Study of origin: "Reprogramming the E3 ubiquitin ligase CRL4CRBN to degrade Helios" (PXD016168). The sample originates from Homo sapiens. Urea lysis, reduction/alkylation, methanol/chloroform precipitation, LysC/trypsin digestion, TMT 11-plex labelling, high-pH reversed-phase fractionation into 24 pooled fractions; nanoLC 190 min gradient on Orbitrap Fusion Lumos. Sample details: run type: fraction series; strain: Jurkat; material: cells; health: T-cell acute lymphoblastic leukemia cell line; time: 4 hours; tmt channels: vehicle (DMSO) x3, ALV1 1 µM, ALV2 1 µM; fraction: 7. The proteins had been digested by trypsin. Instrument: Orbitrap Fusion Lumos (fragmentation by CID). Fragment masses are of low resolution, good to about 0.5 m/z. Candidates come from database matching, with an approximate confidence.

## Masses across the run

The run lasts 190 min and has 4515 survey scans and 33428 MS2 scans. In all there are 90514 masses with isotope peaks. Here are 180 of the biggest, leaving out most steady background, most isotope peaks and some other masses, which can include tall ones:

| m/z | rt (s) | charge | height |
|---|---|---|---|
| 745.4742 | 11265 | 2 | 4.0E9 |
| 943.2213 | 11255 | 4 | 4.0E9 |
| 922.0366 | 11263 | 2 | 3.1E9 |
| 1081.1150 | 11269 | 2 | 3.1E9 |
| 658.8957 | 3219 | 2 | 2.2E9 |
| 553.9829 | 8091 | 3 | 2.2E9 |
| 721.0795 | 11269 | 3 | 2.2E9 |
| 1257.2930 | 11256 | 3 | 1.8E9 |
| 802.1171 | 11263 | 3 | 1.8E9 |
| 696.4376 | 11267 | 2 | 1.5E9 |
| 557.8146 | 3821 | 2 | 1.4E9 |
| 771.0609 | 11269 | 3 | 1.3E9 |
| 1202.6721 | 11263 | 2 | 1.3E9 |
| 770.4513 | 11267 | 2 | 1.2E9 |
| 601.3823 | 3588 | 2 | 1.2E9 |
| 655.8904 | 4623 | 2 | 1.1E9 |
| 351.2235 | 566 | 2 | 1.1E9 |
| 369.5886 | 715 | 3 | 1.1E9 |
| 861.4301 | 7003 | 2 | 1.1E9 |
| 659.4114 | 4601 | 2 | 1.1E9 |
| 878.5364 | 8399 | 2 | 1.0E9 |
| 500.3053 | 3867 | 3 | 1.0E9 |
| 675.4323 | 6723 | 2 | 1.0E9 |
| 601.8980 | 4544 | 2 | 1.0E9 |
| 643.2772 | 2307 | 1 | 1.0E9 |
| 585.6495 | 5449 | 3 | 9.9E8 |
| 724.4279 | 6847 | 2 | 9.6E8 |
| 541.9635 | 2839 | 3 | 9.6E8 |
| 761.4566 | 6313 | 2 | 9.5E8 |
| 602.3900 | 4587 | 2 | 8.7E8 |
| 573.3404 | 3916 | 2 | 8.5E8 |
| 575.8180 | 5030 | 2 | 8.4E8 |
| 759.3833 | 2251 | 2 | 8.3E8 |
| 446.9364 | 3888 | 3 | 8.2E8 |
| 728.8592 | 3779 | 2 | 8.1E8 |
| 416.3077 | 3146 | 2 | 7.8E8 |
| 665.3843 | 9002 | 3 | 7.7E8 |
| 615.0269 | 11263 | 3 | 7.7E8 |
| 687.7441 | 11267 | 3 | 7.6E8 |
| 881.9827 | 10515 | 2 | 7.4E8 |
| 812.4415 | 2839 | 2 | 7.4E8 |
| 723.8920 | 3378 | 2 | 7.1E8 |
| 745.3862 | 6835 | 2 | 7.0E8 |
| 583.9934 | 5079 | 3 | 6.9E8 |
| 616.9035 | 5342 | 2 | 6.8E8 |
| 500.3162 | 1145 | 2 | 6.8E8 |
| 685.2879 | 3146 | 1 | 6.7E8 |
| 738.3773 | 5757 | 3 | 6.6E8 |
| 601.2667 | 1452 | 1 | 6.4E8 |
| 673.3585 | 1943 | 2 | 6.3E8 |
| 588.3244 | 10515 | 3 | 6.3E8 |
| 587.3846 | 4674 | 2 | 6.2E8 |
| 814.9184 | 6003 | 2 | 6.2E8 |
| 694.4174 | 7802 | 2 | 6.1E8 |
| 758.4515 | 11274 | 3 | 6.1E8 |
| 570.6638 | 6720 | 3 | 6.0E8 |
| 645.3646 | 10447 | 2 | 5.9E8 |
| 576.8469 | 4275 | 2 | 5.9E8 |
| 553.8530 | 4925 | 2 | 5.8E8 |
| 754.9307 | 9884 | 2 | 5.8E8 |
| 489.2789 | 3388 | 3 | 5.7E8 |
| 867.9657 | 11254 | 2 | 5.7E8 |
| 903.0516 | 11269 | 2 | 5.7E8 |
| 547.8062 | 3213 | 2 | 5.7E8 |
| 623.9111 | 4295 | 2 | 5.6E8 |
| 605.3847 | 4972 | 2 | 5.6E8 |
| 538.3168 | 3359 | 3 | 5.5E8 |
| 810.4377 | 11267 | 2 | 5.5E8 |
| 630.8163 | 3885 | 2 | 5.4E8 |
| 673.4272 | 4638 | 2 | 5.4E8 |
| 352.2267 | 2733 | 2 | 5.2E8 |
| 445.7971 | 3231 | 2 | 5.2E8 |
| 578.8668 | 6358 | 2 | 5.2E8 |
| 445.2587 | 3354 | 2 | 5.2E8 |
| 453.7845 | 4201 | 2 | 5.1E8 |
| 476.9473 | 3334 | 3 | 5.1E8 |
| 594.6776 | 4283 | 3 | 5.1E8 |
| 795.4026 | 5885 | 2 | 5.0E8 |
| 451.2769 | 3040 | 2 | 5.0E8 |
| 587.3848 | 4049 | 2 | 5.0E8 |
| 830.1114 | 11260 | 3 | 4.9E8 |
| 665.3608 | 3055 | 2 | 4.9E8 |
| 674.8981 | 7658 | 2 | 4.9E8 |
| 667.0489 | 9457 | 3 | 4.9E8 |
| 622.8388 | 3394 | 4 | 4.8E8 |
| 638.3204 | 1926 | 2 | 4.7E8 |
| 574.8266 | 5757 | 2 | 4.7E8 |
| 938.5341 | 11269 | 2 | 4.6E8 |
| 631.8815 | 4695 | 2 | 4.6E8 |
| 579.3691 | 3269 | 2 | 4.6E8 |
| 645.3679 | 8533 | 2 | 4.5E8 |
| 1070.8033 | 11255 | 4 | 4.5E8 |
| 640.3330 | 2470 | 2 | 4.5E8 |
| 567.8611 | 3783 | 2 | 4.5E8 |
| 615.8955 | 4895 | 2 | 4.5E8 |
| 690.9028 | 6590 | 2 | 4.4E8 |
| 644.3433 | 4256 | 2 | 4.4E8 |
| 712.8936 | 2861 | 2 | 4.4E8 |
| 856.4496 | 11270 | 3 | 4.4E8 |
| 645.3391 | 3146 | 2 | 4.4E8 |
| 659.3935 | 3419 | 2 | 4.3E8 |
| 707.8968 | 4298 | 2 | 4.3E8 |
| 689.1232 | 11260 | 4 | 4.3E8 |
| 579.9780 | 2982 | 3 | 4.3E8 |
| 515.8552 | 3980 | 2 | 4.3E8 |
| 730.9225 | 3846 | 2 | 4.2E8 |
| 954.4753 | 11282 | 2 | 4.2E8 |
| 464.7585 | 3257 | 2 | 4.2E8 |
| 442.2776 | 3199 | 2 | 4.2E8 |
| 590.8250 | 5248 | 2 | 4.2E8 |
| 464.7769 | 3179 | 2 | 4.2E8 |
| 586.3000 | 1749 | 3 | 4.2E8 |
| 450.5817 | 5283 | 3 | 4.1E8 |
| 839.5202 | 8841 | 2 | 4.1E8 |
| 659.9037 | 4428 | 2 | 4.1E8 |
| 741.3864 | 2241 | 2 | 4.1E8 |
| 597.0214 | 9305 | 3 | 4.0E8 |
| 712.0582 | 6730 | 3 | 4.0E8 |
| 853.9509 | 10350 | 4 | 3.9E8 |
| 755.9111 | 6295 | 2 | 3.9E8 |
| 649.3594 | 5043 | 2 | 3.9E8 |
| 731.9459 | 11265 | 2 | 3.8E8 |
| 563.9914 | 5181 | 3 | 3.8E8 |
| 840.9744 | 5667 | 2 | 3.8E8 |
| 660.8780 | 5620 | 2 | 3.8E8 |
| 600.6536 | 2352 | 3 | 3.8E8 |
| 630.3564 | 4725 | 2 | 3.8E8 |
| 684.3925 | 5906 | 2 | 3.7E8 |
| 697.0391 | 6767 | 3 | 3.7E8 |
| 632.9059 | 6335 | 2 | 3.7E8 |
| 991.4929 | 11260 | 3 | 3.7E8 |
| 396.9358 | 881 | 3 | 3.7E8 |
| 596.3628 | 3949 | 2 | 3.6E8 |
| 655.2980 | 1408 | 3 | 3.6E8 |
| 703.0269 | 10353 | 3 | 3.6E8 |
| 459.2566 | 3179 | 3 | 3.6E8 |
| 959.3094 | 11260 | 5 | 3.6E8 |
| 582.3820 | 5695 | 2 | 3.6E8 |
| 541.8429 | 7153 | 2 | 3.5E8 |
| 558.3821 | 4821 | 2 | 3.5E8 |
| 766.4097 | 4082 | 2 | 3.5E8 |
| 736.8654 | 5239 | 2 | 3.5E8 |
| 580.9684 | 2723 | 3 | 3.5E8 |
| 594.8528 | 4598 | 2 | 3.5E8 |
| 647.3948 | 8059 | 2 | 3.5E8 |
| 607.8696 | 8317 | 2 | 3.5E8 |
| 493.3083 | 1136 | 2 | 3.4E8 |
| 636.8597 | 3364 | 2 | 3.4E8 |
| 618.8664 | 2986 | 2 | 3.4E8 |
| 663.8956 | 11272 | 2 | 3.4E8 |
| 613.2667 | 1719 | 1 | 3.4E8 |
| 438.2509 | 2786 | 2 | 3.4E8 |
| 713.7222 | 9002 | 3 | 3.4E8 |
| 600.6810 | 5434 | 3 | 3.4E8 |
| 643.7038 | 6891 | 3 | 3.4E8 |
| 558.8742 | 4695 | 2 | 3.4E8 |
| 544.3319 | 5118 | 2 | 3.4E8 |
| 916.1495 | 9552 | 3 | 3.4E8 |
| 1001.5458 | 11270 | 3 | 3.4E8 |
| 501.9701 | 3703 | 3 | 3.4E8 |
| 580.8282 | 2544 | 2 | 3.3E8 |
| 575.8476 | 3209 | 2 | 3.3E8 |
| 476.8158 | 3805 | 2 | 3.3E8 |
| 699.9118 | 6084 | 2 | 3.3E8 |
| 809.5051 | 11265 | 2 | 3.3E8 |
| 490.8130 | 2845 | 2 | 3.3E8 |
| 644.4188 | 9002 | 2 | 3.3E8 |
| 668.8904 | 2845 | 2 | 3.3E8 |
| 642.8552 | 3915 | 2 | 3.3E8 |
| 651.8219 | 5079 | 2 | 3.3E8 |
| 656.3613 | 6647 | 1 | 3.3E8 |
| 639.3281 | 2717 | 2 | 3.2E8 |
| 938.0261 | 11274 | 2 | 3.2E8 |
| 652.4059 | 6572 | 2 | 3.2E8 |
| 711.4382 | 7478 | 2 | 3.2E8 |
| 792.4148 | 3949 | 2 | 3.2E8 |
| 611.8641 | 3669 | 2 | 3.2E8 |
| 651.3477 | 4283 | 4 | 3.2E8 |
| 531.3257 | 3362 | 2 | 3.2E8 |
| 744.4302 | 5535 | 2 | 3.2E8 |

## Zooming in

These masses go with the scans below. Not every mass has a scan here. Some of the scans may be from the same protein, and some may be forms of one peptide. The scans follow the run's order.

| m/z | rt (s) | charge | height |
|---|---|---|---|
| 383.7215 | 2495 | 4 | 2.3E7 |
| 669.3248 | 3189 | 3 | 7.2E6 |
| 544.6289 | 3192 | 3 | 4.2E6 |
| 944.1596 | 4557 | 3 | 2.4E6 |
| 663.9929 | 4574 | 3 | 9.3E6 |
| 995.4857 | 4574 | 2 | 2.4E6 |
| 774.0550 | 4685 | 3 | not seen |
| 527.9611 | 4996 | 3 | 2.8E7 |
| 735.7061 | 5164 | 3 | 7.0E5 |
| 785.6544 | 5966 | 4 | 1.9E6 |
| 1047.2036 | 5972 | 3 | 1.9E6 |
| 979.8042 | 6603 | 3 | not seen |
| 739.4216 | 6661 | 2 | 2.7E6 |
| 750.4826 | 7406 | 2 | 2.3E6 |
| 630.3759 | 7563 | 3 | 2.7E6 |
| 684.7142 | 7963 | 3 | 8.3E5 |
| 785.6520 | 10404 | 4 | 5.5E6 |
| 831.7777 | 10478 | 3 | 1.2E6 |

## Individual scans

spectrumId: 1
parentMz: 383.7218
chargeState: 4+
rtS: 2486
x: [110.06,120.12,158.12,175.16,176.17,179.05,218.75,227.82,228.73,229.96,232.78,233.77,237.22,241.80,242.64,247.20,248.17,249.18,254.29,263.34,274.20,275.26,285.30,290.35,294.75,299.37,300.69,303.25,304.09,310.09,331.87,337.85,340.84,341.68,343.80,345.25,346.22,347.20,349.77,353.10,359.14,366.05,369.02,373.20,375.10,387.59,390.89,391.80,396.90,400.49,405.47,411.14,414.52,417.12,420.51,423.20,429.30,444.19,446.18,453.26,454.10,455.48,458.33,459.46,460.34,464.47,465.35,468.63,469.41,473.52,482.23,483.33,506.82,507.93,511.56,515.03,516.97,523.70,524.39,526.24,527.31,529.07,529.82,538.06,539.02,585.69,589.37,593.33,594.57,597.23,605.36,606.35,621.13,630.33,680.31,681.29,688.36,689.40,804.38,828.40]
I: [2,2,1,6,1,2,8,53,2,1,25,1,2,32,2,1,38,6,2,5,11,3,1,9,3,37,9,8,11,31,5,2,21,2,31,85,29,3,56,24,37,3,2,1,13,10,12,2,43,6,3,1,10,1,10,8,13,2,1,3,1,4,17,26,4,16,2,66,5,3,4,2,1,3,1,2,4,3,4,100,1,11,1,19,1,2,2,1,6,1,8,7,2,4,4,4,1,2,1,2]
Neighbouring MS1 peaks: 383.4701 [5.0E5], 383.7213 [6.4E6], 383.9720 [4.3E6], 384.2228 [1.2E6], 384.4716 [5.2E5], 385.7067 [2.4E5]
Assignment: none found

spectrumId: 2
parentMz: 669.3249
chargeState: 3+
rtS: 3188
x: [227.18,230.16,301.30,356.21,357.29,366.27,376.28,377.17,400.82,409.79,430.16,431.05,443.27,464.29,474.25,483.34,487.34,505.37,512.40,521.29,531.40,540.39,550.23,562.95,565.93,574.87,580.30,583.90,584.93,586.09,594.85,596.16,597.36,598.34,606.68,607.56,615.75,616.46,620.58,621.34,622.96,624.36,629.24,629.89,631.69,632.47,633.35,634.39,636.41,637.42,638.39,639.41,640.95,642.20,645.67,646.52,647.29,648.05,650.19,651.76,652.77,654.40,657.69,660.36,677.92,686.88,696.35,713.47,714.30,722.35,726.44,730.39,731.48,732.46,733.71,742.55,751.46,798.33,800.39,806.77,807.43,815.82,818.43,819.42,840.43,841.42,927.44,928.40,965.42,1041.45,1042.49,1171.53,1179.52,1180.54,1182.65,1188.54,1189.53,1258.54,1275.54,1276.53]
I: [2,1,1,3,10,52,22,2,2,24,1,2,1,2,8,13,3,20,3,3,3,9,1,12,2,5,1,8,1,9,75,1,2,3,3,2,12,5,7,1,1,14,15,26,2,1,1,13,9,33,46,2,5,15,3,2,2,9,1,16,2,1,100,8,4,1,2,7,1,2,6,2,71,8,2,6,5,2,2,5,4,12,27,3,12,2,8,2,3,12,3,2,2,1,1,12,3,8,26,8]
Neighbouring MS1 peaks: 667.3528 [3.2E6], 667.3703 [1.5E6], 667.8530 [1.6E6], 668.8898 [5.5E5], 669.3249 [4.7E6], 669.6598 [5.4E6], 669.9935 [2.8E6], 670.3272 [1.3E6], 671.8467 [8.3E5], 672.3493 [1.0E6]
Assignment: [+229.1629]-FGEYNSNM[+15.9949]SPEEK[+229.1629], 99%
Marked peaks:
376.28: y1+
505.37: y2+
634.39: y3+
731.48: y4+
366.27: y4++
818.43: y5+
409.79: y5++
965.42: y6+
483.34: y6++
540.39: y7++
583.90: y8++
640.95: y9++
726.44: b4+
840.43: b5+
927.44: b6+
464.29: b6++
1041.45: b7+
521.29: b7++
1188.54: b8+
594.85: b8++
1275.54: b9+
638.39: b9++
751.46: b11++
487.34: y2-H2O+
616.46: y3-H2O+
800.39: y5-H2O+
474.25: y6-H2O++
512.40: b7-H2O++
1258.54: b9-NH3+
629.24: b9-H2O++
677.92: b10-H2O++
815.82: b12++ or y12++
732.46: y4+ isotope
819.42: y5+ isotope
841.42: b5+ isotope
928.40: b6+ isotope
1042.49: b7+ isotope
1189.53: b8+ isotope
1276.53: b9+ isotope

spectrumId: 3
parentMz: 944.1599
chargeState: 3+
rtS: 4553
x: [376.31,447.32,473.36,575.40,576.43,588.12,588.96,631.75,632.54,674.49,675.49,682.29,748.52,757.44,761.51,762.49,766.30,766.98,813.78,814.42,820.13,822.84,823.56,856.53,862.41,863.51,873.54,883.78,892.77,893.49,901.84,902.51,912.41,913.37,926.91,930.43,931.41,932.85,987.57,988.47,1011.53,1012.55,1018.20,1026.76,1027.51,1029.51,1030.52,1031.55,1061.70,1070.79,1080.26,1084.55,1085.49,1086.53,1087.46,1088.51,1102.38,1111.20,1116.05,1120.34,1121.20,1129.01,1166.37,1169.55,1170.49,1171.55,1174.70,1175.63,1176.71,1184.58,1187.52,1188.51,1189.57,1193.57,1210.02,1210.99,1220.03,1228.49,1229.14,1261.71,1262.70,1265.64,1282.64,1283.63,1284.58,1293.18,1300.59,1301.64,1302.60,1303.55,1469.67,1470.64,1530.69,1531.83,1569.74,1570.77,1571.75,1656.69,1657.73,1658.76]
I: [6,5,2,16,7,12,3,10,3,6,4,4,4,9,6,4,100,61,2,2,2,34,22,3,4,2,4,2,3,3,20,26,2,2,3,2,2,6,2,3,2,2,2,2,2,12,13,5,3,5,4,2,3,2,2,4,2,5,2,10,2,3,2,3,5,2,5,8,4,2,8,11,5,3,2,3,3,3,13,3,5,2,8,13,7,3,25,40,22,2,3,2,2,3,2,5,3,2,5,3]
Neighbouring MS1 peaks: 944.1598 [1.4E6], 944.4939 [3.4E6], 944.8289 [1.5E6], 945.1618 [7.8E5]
Assignment: TQPSSGVDSAVGTLPATSPQSTSVQAK[+229.1629], 99%
Marked peaks:
376.31: y1+
447.32: y2+
575.40: y3+
674.49: y4+
761.51: y5+
862.41: y6+
1174.70: y9+
588.12: y9++
1261.71: y10+
631.75: y10++
1530.69: y13+
766.30: y13++
822.84: y14++
901.84: y16++
1030.52: y19++
1301.64: y25++
930.43: b10+
1029.51: b11+
1187.52: b13+
1300.59: b14+
1569.74: b17+
912.41: b10-H2O+
913.37: b10-NH3+
1011.53: b11-H2O+
1012.55: b11-NH3+
1169.55: b13-H2O+
1282.64: b14-H2O+
1283.63: b14-NH3+
902.51: a10+
576.43: y3+ isotope
863.51: y6+ isotope
1284.58: b14-NH3+ isotope

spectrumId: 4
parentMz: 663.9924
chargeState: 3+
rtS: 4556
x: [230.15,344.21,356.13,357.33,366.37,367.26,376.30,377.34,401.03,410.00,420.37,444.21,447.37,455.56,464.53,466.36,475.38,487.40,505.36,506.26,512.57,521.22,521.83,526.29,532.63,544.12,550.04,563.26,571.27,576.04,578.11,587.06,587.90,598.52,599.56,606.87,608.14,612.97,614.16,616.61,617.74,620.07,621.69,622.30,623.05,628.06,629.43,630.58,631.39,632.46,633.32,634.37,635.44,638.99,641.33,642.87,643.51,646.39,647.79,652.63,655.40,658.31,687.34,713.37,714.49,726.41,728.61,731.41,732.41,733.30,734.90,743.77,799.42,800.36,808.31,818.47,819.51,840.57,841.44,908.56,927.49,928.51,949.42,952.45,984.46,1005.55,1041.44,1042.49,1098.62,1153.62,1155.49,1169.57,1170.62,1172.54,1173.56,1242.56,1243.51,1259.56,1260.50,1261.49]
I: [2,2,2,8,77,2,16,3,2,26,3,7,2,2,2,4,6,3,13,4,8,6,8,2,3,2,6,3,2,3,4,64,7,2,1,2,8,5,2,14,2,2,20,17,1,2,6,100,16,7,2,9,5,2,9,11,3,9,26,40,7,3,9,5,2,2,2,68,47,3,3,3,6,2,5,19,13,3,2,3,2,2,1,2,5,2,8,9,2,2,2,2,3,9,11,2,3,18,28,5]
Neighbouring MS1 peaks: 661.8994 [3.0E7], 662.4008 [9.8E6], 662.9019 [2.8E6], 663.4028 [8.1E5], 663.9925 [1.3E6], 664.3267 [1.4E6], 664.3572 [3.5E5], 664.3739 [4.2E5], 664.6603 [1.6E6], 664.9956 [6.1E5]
Relative to scan 2, the neutral mass is about 16.00 Da lighter. Shared peaks include that scan's b7++, y1+, y2+, y3+, y4+, y4++, y5+ and y5++. Moved by the same mass, divided by the ion's charge: scan 2's b8+ to 1172.54, b8++ to 587.06, b9+ to 1259.56, b9++ to 630.58, y6++ to 475.38.
Assignment: [+229.1629]-FGEYNSNMSPEEK[+229.1629], 99%
Marked peaks:
376.30: y1+
505.36: y2+
634.37: y3+
731.41: y4+
366.37: y4++
818.47: y5+
410.00: y5++
475.38: y6++
576.04: y8++
563.26: b3+
840.57: b5+
927.49: b6+
1041.44: b7+
521.22: b7++
1172.54: b8+
587.06: b8++
1259.56: b9+
630.58: b9++
487.40: y2-H2O+
713.37: y4-H2O+
1242.56: b9-NH3+
506.26: y2+ isotope
819.51: y5+ isotope
841.44: b5+ isotope

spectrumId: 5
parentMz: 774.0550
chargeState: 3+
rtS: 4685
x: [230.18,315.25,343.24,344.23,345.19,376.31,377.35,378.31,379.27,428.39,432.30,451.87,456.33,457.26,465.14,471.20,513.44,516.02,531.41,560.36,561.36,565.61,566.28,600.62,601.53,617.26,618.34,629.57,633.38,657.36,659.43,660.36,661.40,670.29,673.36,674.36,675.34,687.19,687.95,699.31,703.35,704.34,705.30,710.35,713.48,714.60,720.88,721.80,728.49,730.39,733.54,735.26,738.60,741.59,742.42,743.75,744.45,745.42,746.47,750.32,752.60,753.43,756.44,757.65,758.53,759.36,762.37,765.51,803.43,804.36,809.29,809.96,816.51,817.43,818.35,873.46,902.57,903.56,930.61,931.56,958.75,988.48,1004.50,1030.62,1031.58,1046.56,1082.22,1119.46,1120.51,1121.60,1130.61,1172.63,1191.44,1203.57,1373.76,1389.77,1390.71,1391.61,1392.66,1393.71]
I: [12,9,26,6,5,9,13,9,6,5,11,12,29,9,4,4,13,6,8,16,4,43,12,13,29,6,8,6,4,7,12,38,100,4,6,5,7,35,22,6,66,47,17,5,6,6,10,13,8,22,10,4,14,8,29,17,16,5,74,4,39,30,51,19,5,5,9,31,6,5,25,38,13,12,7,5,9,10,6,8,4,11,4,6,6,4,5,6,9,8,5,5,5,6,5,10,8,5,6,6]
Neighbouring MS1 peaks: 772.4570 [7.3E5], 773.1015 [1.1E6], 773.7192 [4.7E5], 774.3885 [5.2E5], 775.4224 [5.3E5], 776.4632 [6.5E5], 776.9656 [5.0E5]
Assignment: none found

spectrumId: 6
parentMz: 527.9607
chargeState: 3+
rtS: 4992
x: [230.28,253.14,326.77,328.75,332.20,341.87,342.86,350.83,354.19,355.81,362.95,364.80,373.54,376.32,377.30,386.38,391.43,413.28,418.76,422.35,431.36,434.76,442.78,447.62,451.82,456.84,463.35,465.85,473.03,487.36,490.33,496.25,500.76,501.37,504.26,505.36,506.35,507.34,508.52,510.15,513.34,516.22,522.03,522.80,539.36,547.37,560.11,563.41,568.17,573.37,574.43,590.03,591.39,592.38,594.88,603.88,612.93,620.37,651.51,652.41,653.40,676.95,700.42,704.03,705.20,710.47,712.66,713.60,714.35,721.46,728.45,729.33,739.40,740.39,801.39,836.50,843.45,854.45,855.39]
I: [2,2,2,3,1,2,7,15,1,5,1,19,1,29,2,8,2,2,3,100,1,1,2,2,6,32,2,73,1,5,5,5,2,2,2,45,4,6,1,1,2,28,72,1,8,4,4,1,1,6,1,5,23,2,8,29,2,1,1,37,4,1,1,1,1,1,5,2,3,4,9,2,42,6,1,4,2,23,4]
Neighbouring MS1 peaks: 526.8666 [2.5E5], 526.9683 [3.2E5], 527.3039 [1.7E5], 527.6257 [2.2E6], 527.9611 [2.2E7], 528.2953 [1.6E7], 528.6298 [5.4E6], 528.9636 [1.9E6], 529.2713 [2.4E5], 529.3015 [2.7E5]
Assignment: [+229.1629]-IFTHDSFEK[+229.1629], 99%
Marked peaks:
376.32: y1+
505.36: y2+
253.14: y2++
652.41: y3+
739.40: y4+
854.45: y5+
496.25: y6++
490.33: b2+
591.39: b3+
728.45: b4+
364.80: b4++
843.45: b5+
422.35: b5++
465.85: b6++
539.36: b7++
603.88: b8++
721.46: y4-H2O+
836.50: y5-H2O+
573.37: b3-H2O+
456.84: b6-H2O++
522.03: parent-H2O+++
377.30: y1+ isotope
506.35: y2+ isotope
574.43: b3-H2O+ isotope
592.38: b3+ isotope
653.40: y3+ isotope
729.33: b4+ isotope
740.39: y4+ isotope
855.39: y5+ isotope

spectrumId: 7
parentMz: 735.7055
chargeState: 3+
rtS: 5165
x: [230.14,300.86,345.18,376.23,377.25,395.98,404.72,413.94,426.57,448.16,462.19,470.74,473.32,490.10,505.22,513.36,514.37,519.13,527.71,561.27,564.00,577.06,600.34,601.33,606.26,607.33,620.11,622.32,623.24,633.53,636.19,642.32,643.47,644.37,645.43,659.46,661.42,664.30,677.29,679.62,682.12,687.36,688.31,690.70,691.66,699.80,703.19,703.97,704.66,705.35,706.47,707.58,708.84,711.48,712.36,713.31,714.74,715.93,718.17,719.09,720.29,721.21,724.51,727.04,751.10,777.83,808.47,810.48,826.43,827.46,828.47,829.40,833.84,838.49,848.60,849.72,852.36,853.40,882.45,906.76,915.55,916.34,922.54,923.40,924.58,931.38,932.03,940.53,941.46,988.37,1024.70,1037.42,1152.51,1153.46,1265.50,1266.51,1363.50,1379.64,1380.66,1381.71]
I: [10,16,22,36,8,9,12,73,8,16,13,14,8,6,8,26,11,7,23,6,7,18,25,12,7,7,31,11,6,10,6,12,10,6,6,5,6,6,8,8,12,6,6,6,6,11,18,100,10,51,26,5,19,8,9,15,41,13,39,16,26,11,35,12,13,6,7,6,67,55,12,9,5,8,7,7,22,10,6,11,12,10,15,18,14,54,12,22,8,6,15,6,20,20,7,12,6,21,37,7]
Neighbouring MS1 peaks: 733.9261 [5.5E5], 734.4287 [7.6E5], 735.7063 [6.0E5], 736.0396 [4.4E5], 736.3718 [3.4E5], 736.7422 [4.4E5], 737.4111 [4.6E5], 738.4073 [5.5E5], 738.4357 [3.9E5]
Assignment: [+229.1629]-N[+0.9840]C[+57.0215]TVFANDLNPESHK[+229.1629], 99%
Marked peaks:
376.23: y1+
513.36: y2+
600.34: y3+
300.86: y3++
826.43: y5+
413.94: y5++
940.53: y6+
470.74: y6++
642.32: y9++
751.10: y11++
931.38: y14++
345.18: b1+
505.22: b2+
606.26: b3+
705.35: b4+
852.36: b5+
923.40: b6+
1037.42: b7+
1152.51: b8+
577.06: b8++
1265.50: b9+
1379.64: b10+
915.55: b14++
712.36: y4-NH3+
808.47: y5-H2O+
687.36: b4-H2O+
677.29: y10++ or a4+
377.25: y1+ isotope
514.37: y2+ isotope
601.33: y3+ isotope
706.47: b4+ isotope
853.40: b5+ isotope
941.46: y6+ isotope

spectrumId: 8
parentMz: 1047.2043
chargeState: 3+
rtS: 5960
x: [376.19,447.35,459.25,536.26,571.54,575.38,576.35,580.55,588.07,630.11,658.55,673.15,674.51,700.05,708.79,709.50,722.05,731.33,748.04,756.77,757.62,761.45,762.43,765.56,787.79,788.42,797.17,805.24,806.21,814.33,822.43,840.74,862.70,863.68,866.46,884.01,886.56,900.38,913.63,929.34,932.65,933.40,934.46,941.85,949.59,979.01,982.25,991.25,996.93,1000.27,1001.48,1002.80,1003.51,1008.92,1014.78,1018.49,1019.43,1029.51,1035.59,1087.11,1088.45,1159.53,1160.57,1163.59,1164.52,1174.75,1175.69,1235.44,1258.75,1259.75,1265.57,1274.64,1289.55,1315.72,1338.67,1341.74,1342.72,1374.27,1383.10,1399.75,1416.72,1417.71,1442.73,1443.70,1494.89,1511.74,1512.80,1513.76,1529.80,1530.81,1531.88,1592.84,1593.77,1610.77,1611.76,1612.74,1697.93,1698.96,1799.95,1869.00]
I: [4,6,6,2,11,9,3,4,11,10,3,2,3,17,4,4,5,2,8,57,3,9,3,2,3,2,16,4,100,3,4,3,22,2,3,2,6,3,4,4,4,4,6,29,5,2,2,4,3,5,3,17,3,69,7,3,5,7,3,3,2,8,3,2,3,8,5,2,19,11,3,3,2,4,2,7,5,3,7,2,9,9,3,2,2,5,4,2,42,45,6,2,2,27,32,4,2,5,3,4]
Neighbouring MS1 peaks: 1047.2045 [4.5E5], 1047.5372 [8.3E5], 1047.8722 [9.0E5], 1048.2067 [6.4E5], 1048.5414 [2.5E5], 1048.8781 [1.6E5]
Compared with scan 3, the neutral mass is about 309.13 Da heavier. Shared peaks include scan 3's y1+, y2+, y3+, y4+, y5+, y9+ and y9++.
Assignment: [+229.1629]-TQPSSGVDSAVGTLPATS[+79.9663]PQSTSVQAK[+229.1629], 95%
Marked peaks:
376.19: y1+
447.35: y2+
575.38: y3+
674.51: y4+
761.45: y5+
949.59: y7+
1174.75: y9+
588.07: y9++
1341.74: y10+
1442.73: y11+
1610.77: y13+
806.21: y13++
862.70: y14++
991.25: y17++
459.25: b2+
886.56: b7+
1088.45: b9+
1159.53: b10+
1258.75: b11+
630.11: b11++
1315.72: b12+
1416.72: b13+
1529.80: b14+
765.56: b14++
1697.93: b16+
673.15: y11-H3PO4++
1592.84: y13-H2O+
797.17: y13-H2O++
700.05: b13-H2O++
934.46: b18-H3PO4++
756.77: b14-H2O++ or y13-H3PO4++
941.85: y16++ or y17-H3PO4++
576.35: y3+ isotope
762.43: y5+ isotope
1160.57: b10+ isotope
1175.69: y9+ isotope
1259.75: b11+ isotope
1342.72: y10+ isotope
1417.71: b13+ isotope
1443.70: y11+ isotope
1530.81: b14+ isotope
1611.76: y13+ isotope

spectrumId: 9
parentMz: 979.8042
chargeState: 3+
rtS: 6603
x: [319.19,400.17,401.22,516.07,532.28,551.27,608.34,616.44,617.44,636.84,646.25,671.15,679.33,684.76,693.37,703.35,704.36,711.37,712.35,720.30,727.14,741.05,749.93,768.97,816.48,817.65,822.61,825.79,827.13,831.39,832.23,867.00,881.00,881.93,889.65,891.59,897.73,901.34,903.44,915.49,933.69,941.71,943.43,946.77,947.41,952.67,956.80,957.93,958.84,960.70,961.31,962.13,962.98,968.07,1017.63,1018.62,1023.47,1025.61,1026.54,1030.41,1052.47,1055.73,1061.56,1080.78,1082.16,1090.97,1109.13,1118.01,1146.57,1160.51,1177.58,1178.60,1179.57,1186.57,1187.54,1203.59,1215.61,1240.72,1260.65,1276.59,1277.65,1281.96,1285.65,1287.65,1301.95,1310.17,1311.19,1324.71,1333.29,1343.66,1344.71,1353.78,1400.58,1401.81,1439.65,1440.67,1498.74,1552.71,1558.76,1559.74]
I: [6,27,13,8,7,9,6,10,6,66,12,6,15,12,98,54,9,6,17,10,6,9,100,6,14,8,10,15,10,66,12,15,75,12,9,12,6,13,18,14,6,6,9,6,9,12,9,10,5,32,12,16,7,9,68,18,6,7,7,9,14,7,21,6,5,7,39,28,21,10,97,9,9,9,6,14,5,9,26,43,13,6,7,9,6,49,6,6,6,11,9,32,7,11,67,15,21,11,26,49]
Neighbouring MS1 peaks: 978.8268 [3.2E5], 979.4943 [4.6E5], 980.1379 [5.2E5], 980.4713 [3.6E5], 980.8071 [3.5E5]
Assignment: [+229.1629]-C[+57.0215]SHGMVEANGLIYVC[+57.0215]GGSLGNNVSGR, 99%
Marked peaks:
319.19: y3+
532.28: y5+
646.25: y6+
703.35: y7+
816.48: y8+
903.44: y9+
1017.63: y11+
1177.58: y12+
1276.59: y13+
1439.65: y14+
720.30: y14++
1552.71: y15+
901.34: b6+
1030.41: b7+
551.27: b8++
1215.61: b9+
608.34: b9++
636.84: b10++
693.37: b11++
1498.74: b12+
749.93: b12++
831.39: b13++
881.00: b14++
1061.56: b18++
1118.01: b19++
1146.57: b20++
1203.59: b21++
1260.65: b22++
1310.17: b23++
1353.78: b24++
943.43: y10-NH3+
1160.51: y12-NH3+
711.37: y14-H2O++
822.61: b13-H2O++
1052.47: b18-H2O++
1109.13: b19-H2O++
960.70: b15++ or y10+
704.36: y7+ isotope
817.65: y8+ isotope
1018.62: y11+ isotope
1178.60: y12+ isotope
1277.65: y13+ isotope
1440.67: y14+ isotope

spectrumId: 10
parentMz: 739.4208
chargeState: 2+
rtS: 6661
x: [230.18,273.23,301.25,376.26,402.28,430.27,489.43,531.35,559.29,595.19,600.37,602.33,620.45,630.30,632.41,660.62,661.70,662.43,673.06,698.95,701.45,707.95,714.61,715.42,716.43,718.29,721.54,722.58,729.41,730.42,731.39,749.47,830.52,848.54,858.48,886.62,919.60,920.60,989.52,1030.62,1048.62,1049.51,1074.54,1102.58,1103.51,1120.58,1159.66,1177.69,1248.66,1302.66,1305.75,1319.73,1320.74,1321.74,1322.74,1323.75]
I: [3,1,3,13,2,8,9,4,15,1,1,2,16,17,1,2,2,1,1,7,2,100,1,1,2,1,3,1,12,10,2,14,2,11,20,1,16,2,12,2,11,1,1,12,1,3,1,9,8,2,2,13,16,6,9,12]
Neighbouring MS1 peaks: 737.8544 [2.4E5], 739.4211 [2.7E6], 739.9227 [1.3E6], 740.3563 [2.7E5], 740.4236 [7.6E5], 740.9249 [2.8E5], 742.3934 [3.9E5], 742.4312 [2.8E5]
Assignment: [+229.1629]-AEEAVEMLK[+229.1629], 99%
Marked peaks:
376.26: y1+
489.43: y2+
620.45: y3+
749.47: y4+
848.54: y5+
919.60: y6+
1048.62: y7+
1177.69: y8+
301.25: b1+
430.27: b2+
559.29: b3+
630.30: b4+
729.41: b5+
858.48: b6+
989.52: b7+
1102.58: b8+
1030.62: y7-H2O+
1159.66: y8-H2O+
273.23: a1+
402.28: a2+
531.35: a3+
701.45: a5+
920.60: y6+ isotope
1049.51: y7+ isotope
1103.51: b8+ isotope

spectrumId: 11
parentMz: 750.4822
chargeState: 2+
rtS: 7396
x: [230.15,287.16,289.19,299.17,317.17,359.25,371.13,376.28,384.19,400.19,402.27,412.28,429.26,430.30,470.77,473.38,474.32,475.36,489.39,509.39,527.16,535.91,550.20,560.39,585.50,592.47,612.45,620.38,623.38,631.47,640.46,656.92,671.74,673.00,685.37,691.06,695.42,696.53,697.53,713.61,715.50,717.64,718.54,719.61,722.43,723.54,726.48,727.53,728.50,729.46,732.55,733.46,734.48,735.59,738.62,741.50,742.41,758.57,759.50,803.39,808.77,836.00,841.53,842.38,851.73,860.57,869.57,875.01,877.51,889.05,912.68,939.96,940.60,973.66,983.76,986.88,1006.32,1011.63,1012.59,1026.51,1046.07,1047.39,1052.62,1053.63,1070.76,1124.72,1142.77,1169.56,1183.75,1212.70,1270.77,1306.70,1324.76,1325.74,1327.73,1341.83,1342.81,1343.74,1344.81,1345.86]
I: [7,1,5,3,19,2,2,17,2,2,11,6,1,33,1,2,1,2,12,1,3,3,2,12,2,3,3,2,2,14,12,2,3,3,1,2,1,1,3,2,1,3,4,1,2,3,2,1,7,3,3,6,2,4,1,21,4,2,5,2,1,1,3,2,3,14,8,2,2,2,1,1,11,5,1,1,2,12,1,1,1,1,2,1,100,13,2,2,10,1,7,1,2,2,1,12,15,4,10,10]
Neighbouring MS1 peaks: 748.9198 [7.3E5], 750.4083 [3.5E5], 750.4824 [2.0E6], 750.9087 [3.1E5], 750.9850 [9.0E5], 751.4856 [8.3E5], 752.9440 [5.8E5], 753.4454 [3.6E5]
Assignment: [+229.1629]-SLPLTQAALK[+229.1629], 99%
Marked peaks:
376.28: y1+
489.39: y2+
560.39: y3+
631.47: y4+
759.50: y5+
860.57: y6+
973.66: y7+
1070.76: y8+
535.91: y8++
1183.75: y9+
592.47: y9++
317.17: b1+
430.30: b2+
640.46: b4+
869.57: b6+
940.60: b7+
1011.63: b8+
1124.72: b9+
1052.62: y8-H2O+
412.28: b2-H2O+
723.54: b5-H2O+
289.19: a1+
402.27: a2+
612.45: a4+
841.53: a6+
1012.59: b8+ isotope
1053.63: y8-H2O+ isotope

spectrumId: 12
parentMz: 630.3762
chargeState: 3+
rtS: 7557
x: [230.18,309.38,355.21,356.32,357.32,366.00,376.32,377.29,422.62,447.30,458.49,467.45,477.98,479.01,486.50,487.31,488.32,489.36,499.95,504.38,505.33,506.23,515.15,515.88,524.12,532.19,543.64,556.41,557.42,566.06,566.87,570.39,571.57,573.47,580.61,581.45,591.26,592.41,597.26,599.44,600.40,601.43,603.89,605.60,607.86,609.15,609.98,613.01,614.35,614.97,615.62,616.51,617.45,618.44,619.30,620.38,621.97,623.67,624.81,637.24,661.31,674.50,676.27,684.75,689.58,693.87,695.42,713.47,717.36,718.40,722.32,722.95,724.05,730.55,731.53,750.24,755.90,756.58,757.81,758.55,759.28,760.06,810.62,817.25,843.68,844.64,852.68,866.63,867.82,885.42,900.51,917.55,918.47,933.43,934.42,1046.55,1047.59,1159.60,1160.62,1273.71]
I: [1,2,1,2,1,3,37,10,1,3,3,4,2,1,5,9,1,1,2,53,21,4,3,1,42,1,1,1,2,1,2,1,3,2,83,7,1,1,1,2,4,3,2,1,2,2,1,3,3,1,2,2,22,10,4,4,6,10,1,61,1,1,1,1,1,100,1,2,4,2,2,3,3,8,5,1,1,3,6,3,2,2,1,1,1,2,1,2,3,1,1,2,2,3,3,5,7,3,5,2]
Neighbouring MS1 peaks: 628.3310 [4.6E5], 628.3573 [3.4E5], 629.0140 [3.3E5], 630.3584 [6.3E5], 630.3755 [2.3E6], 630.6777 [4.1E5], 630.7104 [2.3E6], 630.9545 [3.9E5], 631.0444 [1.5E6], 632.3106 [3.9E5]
Assignment: [+229.1629]-SSQGQSELILLQK[+229.1629], 99%
Marked peaks:
376.32: y1+
504.38: y2+
617.45: y3+
309.38: y3++
730.55: y4+
717.36: b5+
933.43: b7+
467.45: b7++
1046.55: b8+
524.12: b8++
1159.60: b9+
580.61: b9++
637.24: b10++
693.87: b11++
487.31: y2-NH3+
599.44: y3-H2O+
600.40: y3-NH3+
713.47: y4-NH3+
377.29: y1+ isotope
488.32: y2-NH3+ isotope
505.33: y2+ isotope
618.44: y3+ isotope
718.40: b5+ isotope

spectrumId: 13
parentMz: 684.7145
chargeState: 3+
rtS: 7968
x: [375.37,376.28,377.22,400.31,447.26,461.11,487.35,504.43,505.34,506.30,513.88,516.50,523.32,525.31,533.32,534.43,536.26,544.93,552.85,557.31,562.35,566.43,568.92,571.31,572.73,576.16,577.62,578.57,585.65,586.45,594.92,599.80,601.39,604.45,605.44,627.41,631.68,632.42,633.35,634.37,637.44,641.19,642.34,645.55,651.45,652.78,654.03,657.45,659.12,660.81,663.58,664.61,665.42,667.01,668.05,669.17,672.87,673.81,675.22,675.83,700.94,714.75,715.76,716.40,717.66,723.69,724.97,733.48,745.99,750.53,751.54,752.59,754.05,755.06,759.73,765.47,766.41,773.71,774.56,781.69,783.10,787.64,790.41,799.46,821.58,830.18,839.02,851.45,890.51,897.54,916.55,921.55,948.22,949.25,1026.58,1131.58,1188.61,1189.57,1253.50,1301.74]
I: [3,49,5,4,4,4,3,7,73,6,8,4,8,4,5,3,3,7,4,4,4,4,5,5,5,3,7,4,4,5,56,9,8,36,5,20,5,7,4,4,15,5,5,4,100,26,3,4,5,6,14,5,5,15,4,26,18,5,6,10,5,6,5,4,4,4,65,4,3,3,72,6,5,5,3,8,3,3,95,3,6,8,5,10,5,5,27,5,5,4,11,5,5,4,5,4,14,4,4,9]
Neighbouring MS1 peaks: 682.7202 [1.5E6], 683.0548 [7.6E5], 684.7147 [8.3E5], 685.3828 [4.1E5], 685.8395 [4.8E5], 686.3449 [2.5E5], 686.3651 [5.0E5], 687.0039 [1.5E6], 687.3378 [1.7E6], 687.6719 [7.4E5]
Assignment: [+229.1629]-IVETDESQGIFVEK[+229.1629], 99%
Marked peaks:
376.28: y1+
505.34: y2+
604.45: y3+
751.54: y4+
921.55: y6+
568.92: y8++
787.64: b5+
916.55: b6+
1131.58: b8+
1188.61: b9+
594.92: b9++
1301.74: b10+
651.45: b10++
724.97: b11++
774.56: b12++
839.02: b13++
487.35: y2-H2O+
765.47: b12-H2O++
377.22: y1+ isotope
506.30: y2+ isotope
605.44: y3+ isotope
752.59: y4+ isotope
1189.57: b9+ isotope

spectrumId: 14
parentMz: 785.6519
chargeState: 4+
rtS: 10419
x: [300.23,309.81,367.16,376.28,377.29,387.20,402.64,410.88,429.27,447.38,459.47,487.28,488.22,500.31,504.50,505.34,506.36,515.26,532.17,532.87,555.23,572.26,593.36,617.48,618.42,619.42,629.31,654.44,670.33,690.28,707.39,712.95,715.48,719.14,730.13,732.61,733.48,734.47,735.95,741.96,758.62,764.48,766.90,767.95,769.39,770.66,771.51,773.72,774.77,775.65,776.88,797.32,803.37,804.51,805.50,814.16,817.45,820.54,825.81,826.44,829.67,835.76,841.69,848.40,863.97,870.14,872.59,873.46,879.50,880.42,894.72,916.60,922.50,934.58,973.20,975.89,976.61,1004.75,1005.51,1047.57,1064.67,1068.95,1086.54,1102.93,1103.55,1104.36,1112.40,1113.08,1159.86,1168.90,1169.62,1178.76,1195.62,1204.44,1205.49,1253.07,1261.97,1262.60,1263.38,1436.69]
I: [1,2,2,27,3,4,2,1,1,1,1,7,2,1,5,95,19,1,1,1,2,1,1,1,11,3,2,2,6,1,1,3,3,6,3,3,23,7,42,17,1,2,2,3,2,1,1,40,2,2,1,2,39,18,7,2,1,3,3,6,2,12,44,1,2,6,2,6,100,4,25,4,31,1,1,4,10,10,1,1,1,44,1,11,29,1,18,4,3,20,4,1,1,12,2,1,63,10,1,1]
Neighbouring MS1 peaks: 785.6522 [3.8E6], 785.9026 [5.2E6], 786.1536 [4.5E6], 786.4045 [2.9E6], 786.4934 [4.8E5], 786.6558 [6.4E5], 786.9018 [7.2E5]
Assignment: [+229.1629]-SIYNLNEDEELTHYGQSLADIEK[+229.1629], 99%
Marked peaks:
376.28: y1+
505.34: y2+
618.42: y3+
309.81: y3++
733.48: y4+
804.51: y5+
820.54: b5+
894.72: b13++
1068.95: b16++
1112.40: b17++
1168.90: b18++
1204.44: b19++
1261.97: b20++
487.28: y2-H2O+
715.48: y4-H2O+
916.60: b6-H2O+
1004.75: b15++ or y7+
377.29: y1+ isotope
488.22: y2-H2O+ isotope
506.36: y2+ isotope
619.42: y3+ isotope
734.47: y4+ isotope
805.50: y5+ isotope

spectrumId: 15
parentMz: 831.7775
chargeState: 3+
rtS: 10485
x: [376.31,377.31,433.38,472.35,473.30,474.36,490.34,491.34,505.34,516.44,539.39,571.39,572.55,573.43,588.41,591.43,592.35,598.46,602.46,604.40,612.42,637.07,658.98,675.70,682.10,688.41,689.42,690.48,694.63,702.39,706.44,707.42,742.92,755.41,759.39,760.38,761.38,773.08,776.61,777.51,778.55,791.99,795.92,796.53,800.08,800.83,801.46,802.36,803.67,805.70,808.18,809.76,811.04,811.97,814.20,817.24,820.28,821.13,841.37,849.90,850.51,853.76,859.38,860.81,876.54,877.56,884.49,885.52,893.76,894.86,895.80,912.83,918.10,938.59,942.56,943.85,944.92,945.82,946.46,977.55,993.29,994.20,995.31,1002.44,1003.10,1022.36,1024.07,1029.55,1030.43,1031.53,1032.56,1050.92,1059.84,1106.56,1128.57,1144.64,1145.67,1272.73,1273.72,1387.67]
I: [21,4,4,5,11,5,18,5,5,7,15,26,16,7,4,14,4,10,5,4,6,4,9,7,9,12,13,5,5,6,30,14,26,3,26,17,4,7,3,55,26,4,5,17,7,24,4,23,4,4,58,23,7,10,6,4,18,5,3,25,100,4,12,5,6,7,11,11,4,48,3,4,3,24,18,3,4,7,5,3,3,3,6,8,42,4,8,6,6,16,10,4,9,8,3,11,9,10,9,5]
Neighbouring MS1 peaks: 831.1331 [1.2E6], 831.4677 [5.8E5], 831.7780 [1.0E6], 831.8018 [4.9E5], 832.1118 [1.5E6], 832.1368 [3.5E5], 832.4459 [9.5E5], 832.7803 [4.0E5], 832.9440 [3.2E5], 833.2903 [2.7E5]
Assignment: [+229.1629]-LEVPSEFLQDETVADTNK[+229.1629], 99%
Marked peaks:
376.31: y1+
490.34: y2+
591.43: y3+
706.44: y4+
777.51: y5+
876.54: y6+
977.55: y7+
1106.56: y8+
571.39: b3+
755.41: b5+
884.49: b6+
1031.53: b7+
1144.64: b8+
1272.73: b9+
1387.67: b10+
809.76: b12++
894.86: b14++
1059.84: b17++
473.30: y2-NH3+
688.41: y4-H2O+
689.42: y4-NH3+
796.53: y12-H2O++
885.52: b14-H2O++
759.39: b11++ or y5-H2O+
377.31: y1+ isotope
491.34: y2+ isotope
592.35: y3+ isotope
690.48: y4-NH3+ isotope
707.42: y4+ isotope
778.55: y5+ isotope
1032.56: b7+ isotope
1145.67: b8+ isotope
1273.72: b9+ isotope

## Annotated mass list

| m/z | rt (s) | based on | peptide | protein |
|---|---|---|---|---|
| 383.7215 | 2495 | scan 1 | unknown | - |
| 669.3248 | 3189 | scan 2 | [+229.1629]-FGEYNSNM[+15.9949]SPEEK[+229.1629] | NOP14 |
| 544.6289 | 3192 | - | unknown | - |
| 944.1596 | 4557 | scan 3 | TQPSSGVDSAVGTLPATSPQSTSVQAK[+229.1629] | TCOF1 |
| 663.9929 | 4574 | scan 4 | [+229.1629]-FGEYNSNMSPEEK[+229.1629] | NOP14 |
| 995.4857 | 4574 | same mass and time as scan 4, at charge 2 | [+229.1629]-FGEYNSNMSPEEK[+229.1629] | NOP14 |
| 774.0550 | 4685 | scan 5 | unknown | - |
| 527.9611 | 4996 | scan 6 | [+229.1629]-IFTHDSFEK[+229.1629] | TRMT5 |
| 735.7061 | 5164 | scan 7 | [+229.1629]-N[+0.9840]C[+57.0215]TVFANDLNPESHK[+229.1629] | TRMT5 |
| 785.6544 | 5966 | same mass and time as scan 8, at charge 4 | [+229.1629]-TQPSSGVDSAVGTLPATS[+79.9663]PQSTSVQAK[+229.1629] | TCOF1 |
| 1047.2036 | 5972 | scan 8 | [+229.1629]-TQPSSGVDSAVGTLPATS[+79.9663]PQSTSVQAK[+229.1629] | TCOF1 |
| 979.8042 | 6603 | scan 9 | [+229.1629]-C[+57.0215]SHGMVEANGLIYVC[+57.0215]GGSLGNNVSGR | KLHL7 |
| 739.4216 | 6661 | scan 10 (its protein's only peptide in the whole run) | [+229.1629]-AEEAVEMLK[+229.1629] | ADAT2 (rests on one peptide) |
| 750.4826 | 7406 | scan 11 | [+229.1629]-SLPLTQAALK[+229.1629] | TCOF1 |
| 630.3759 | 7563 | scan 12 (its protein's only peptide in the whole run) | [+229.1629]-SSQGQSELILLQK[+229.1629] | BZW2 (rests on one peptide) |
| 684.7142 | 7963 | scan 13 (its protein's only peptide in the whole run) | [+229.1629]-IVETDESQGIFVEK[+229.1629] | ADGRA3 (rests on one peptide) |
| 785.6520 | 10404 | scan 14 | [+229.1629]-SIYNLNEDEELTHYGQSLADIEK[+229.1629] | NOP14 |
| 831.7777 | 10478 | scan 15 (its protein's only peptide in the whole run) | [+229.1629]-LEVPSEFLQDETVADTNK[+229.1629] | IFT81 (rests on one peptide) |

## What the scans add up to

- Scans 2, 4 and 14: 2 peptides of Nucleolar protein 14 (NOP14, P78316). These scans cover residues 88-100 and 117-139 of its 857 residues.
- Scans 3, 8 and 11: 2 peptides of Treacle protein (TCOF1, Q13428). These scans cover residues 1069-1078 and 1094-1120 of its 1488 residues.
- Scans 6 and 7: 2 peptides of tRNA (guanine(37)-N(1))-methyltransferase (TRMT5, Q32P41). These scans cover residues 145-153 and 320-334 of its 509 residues.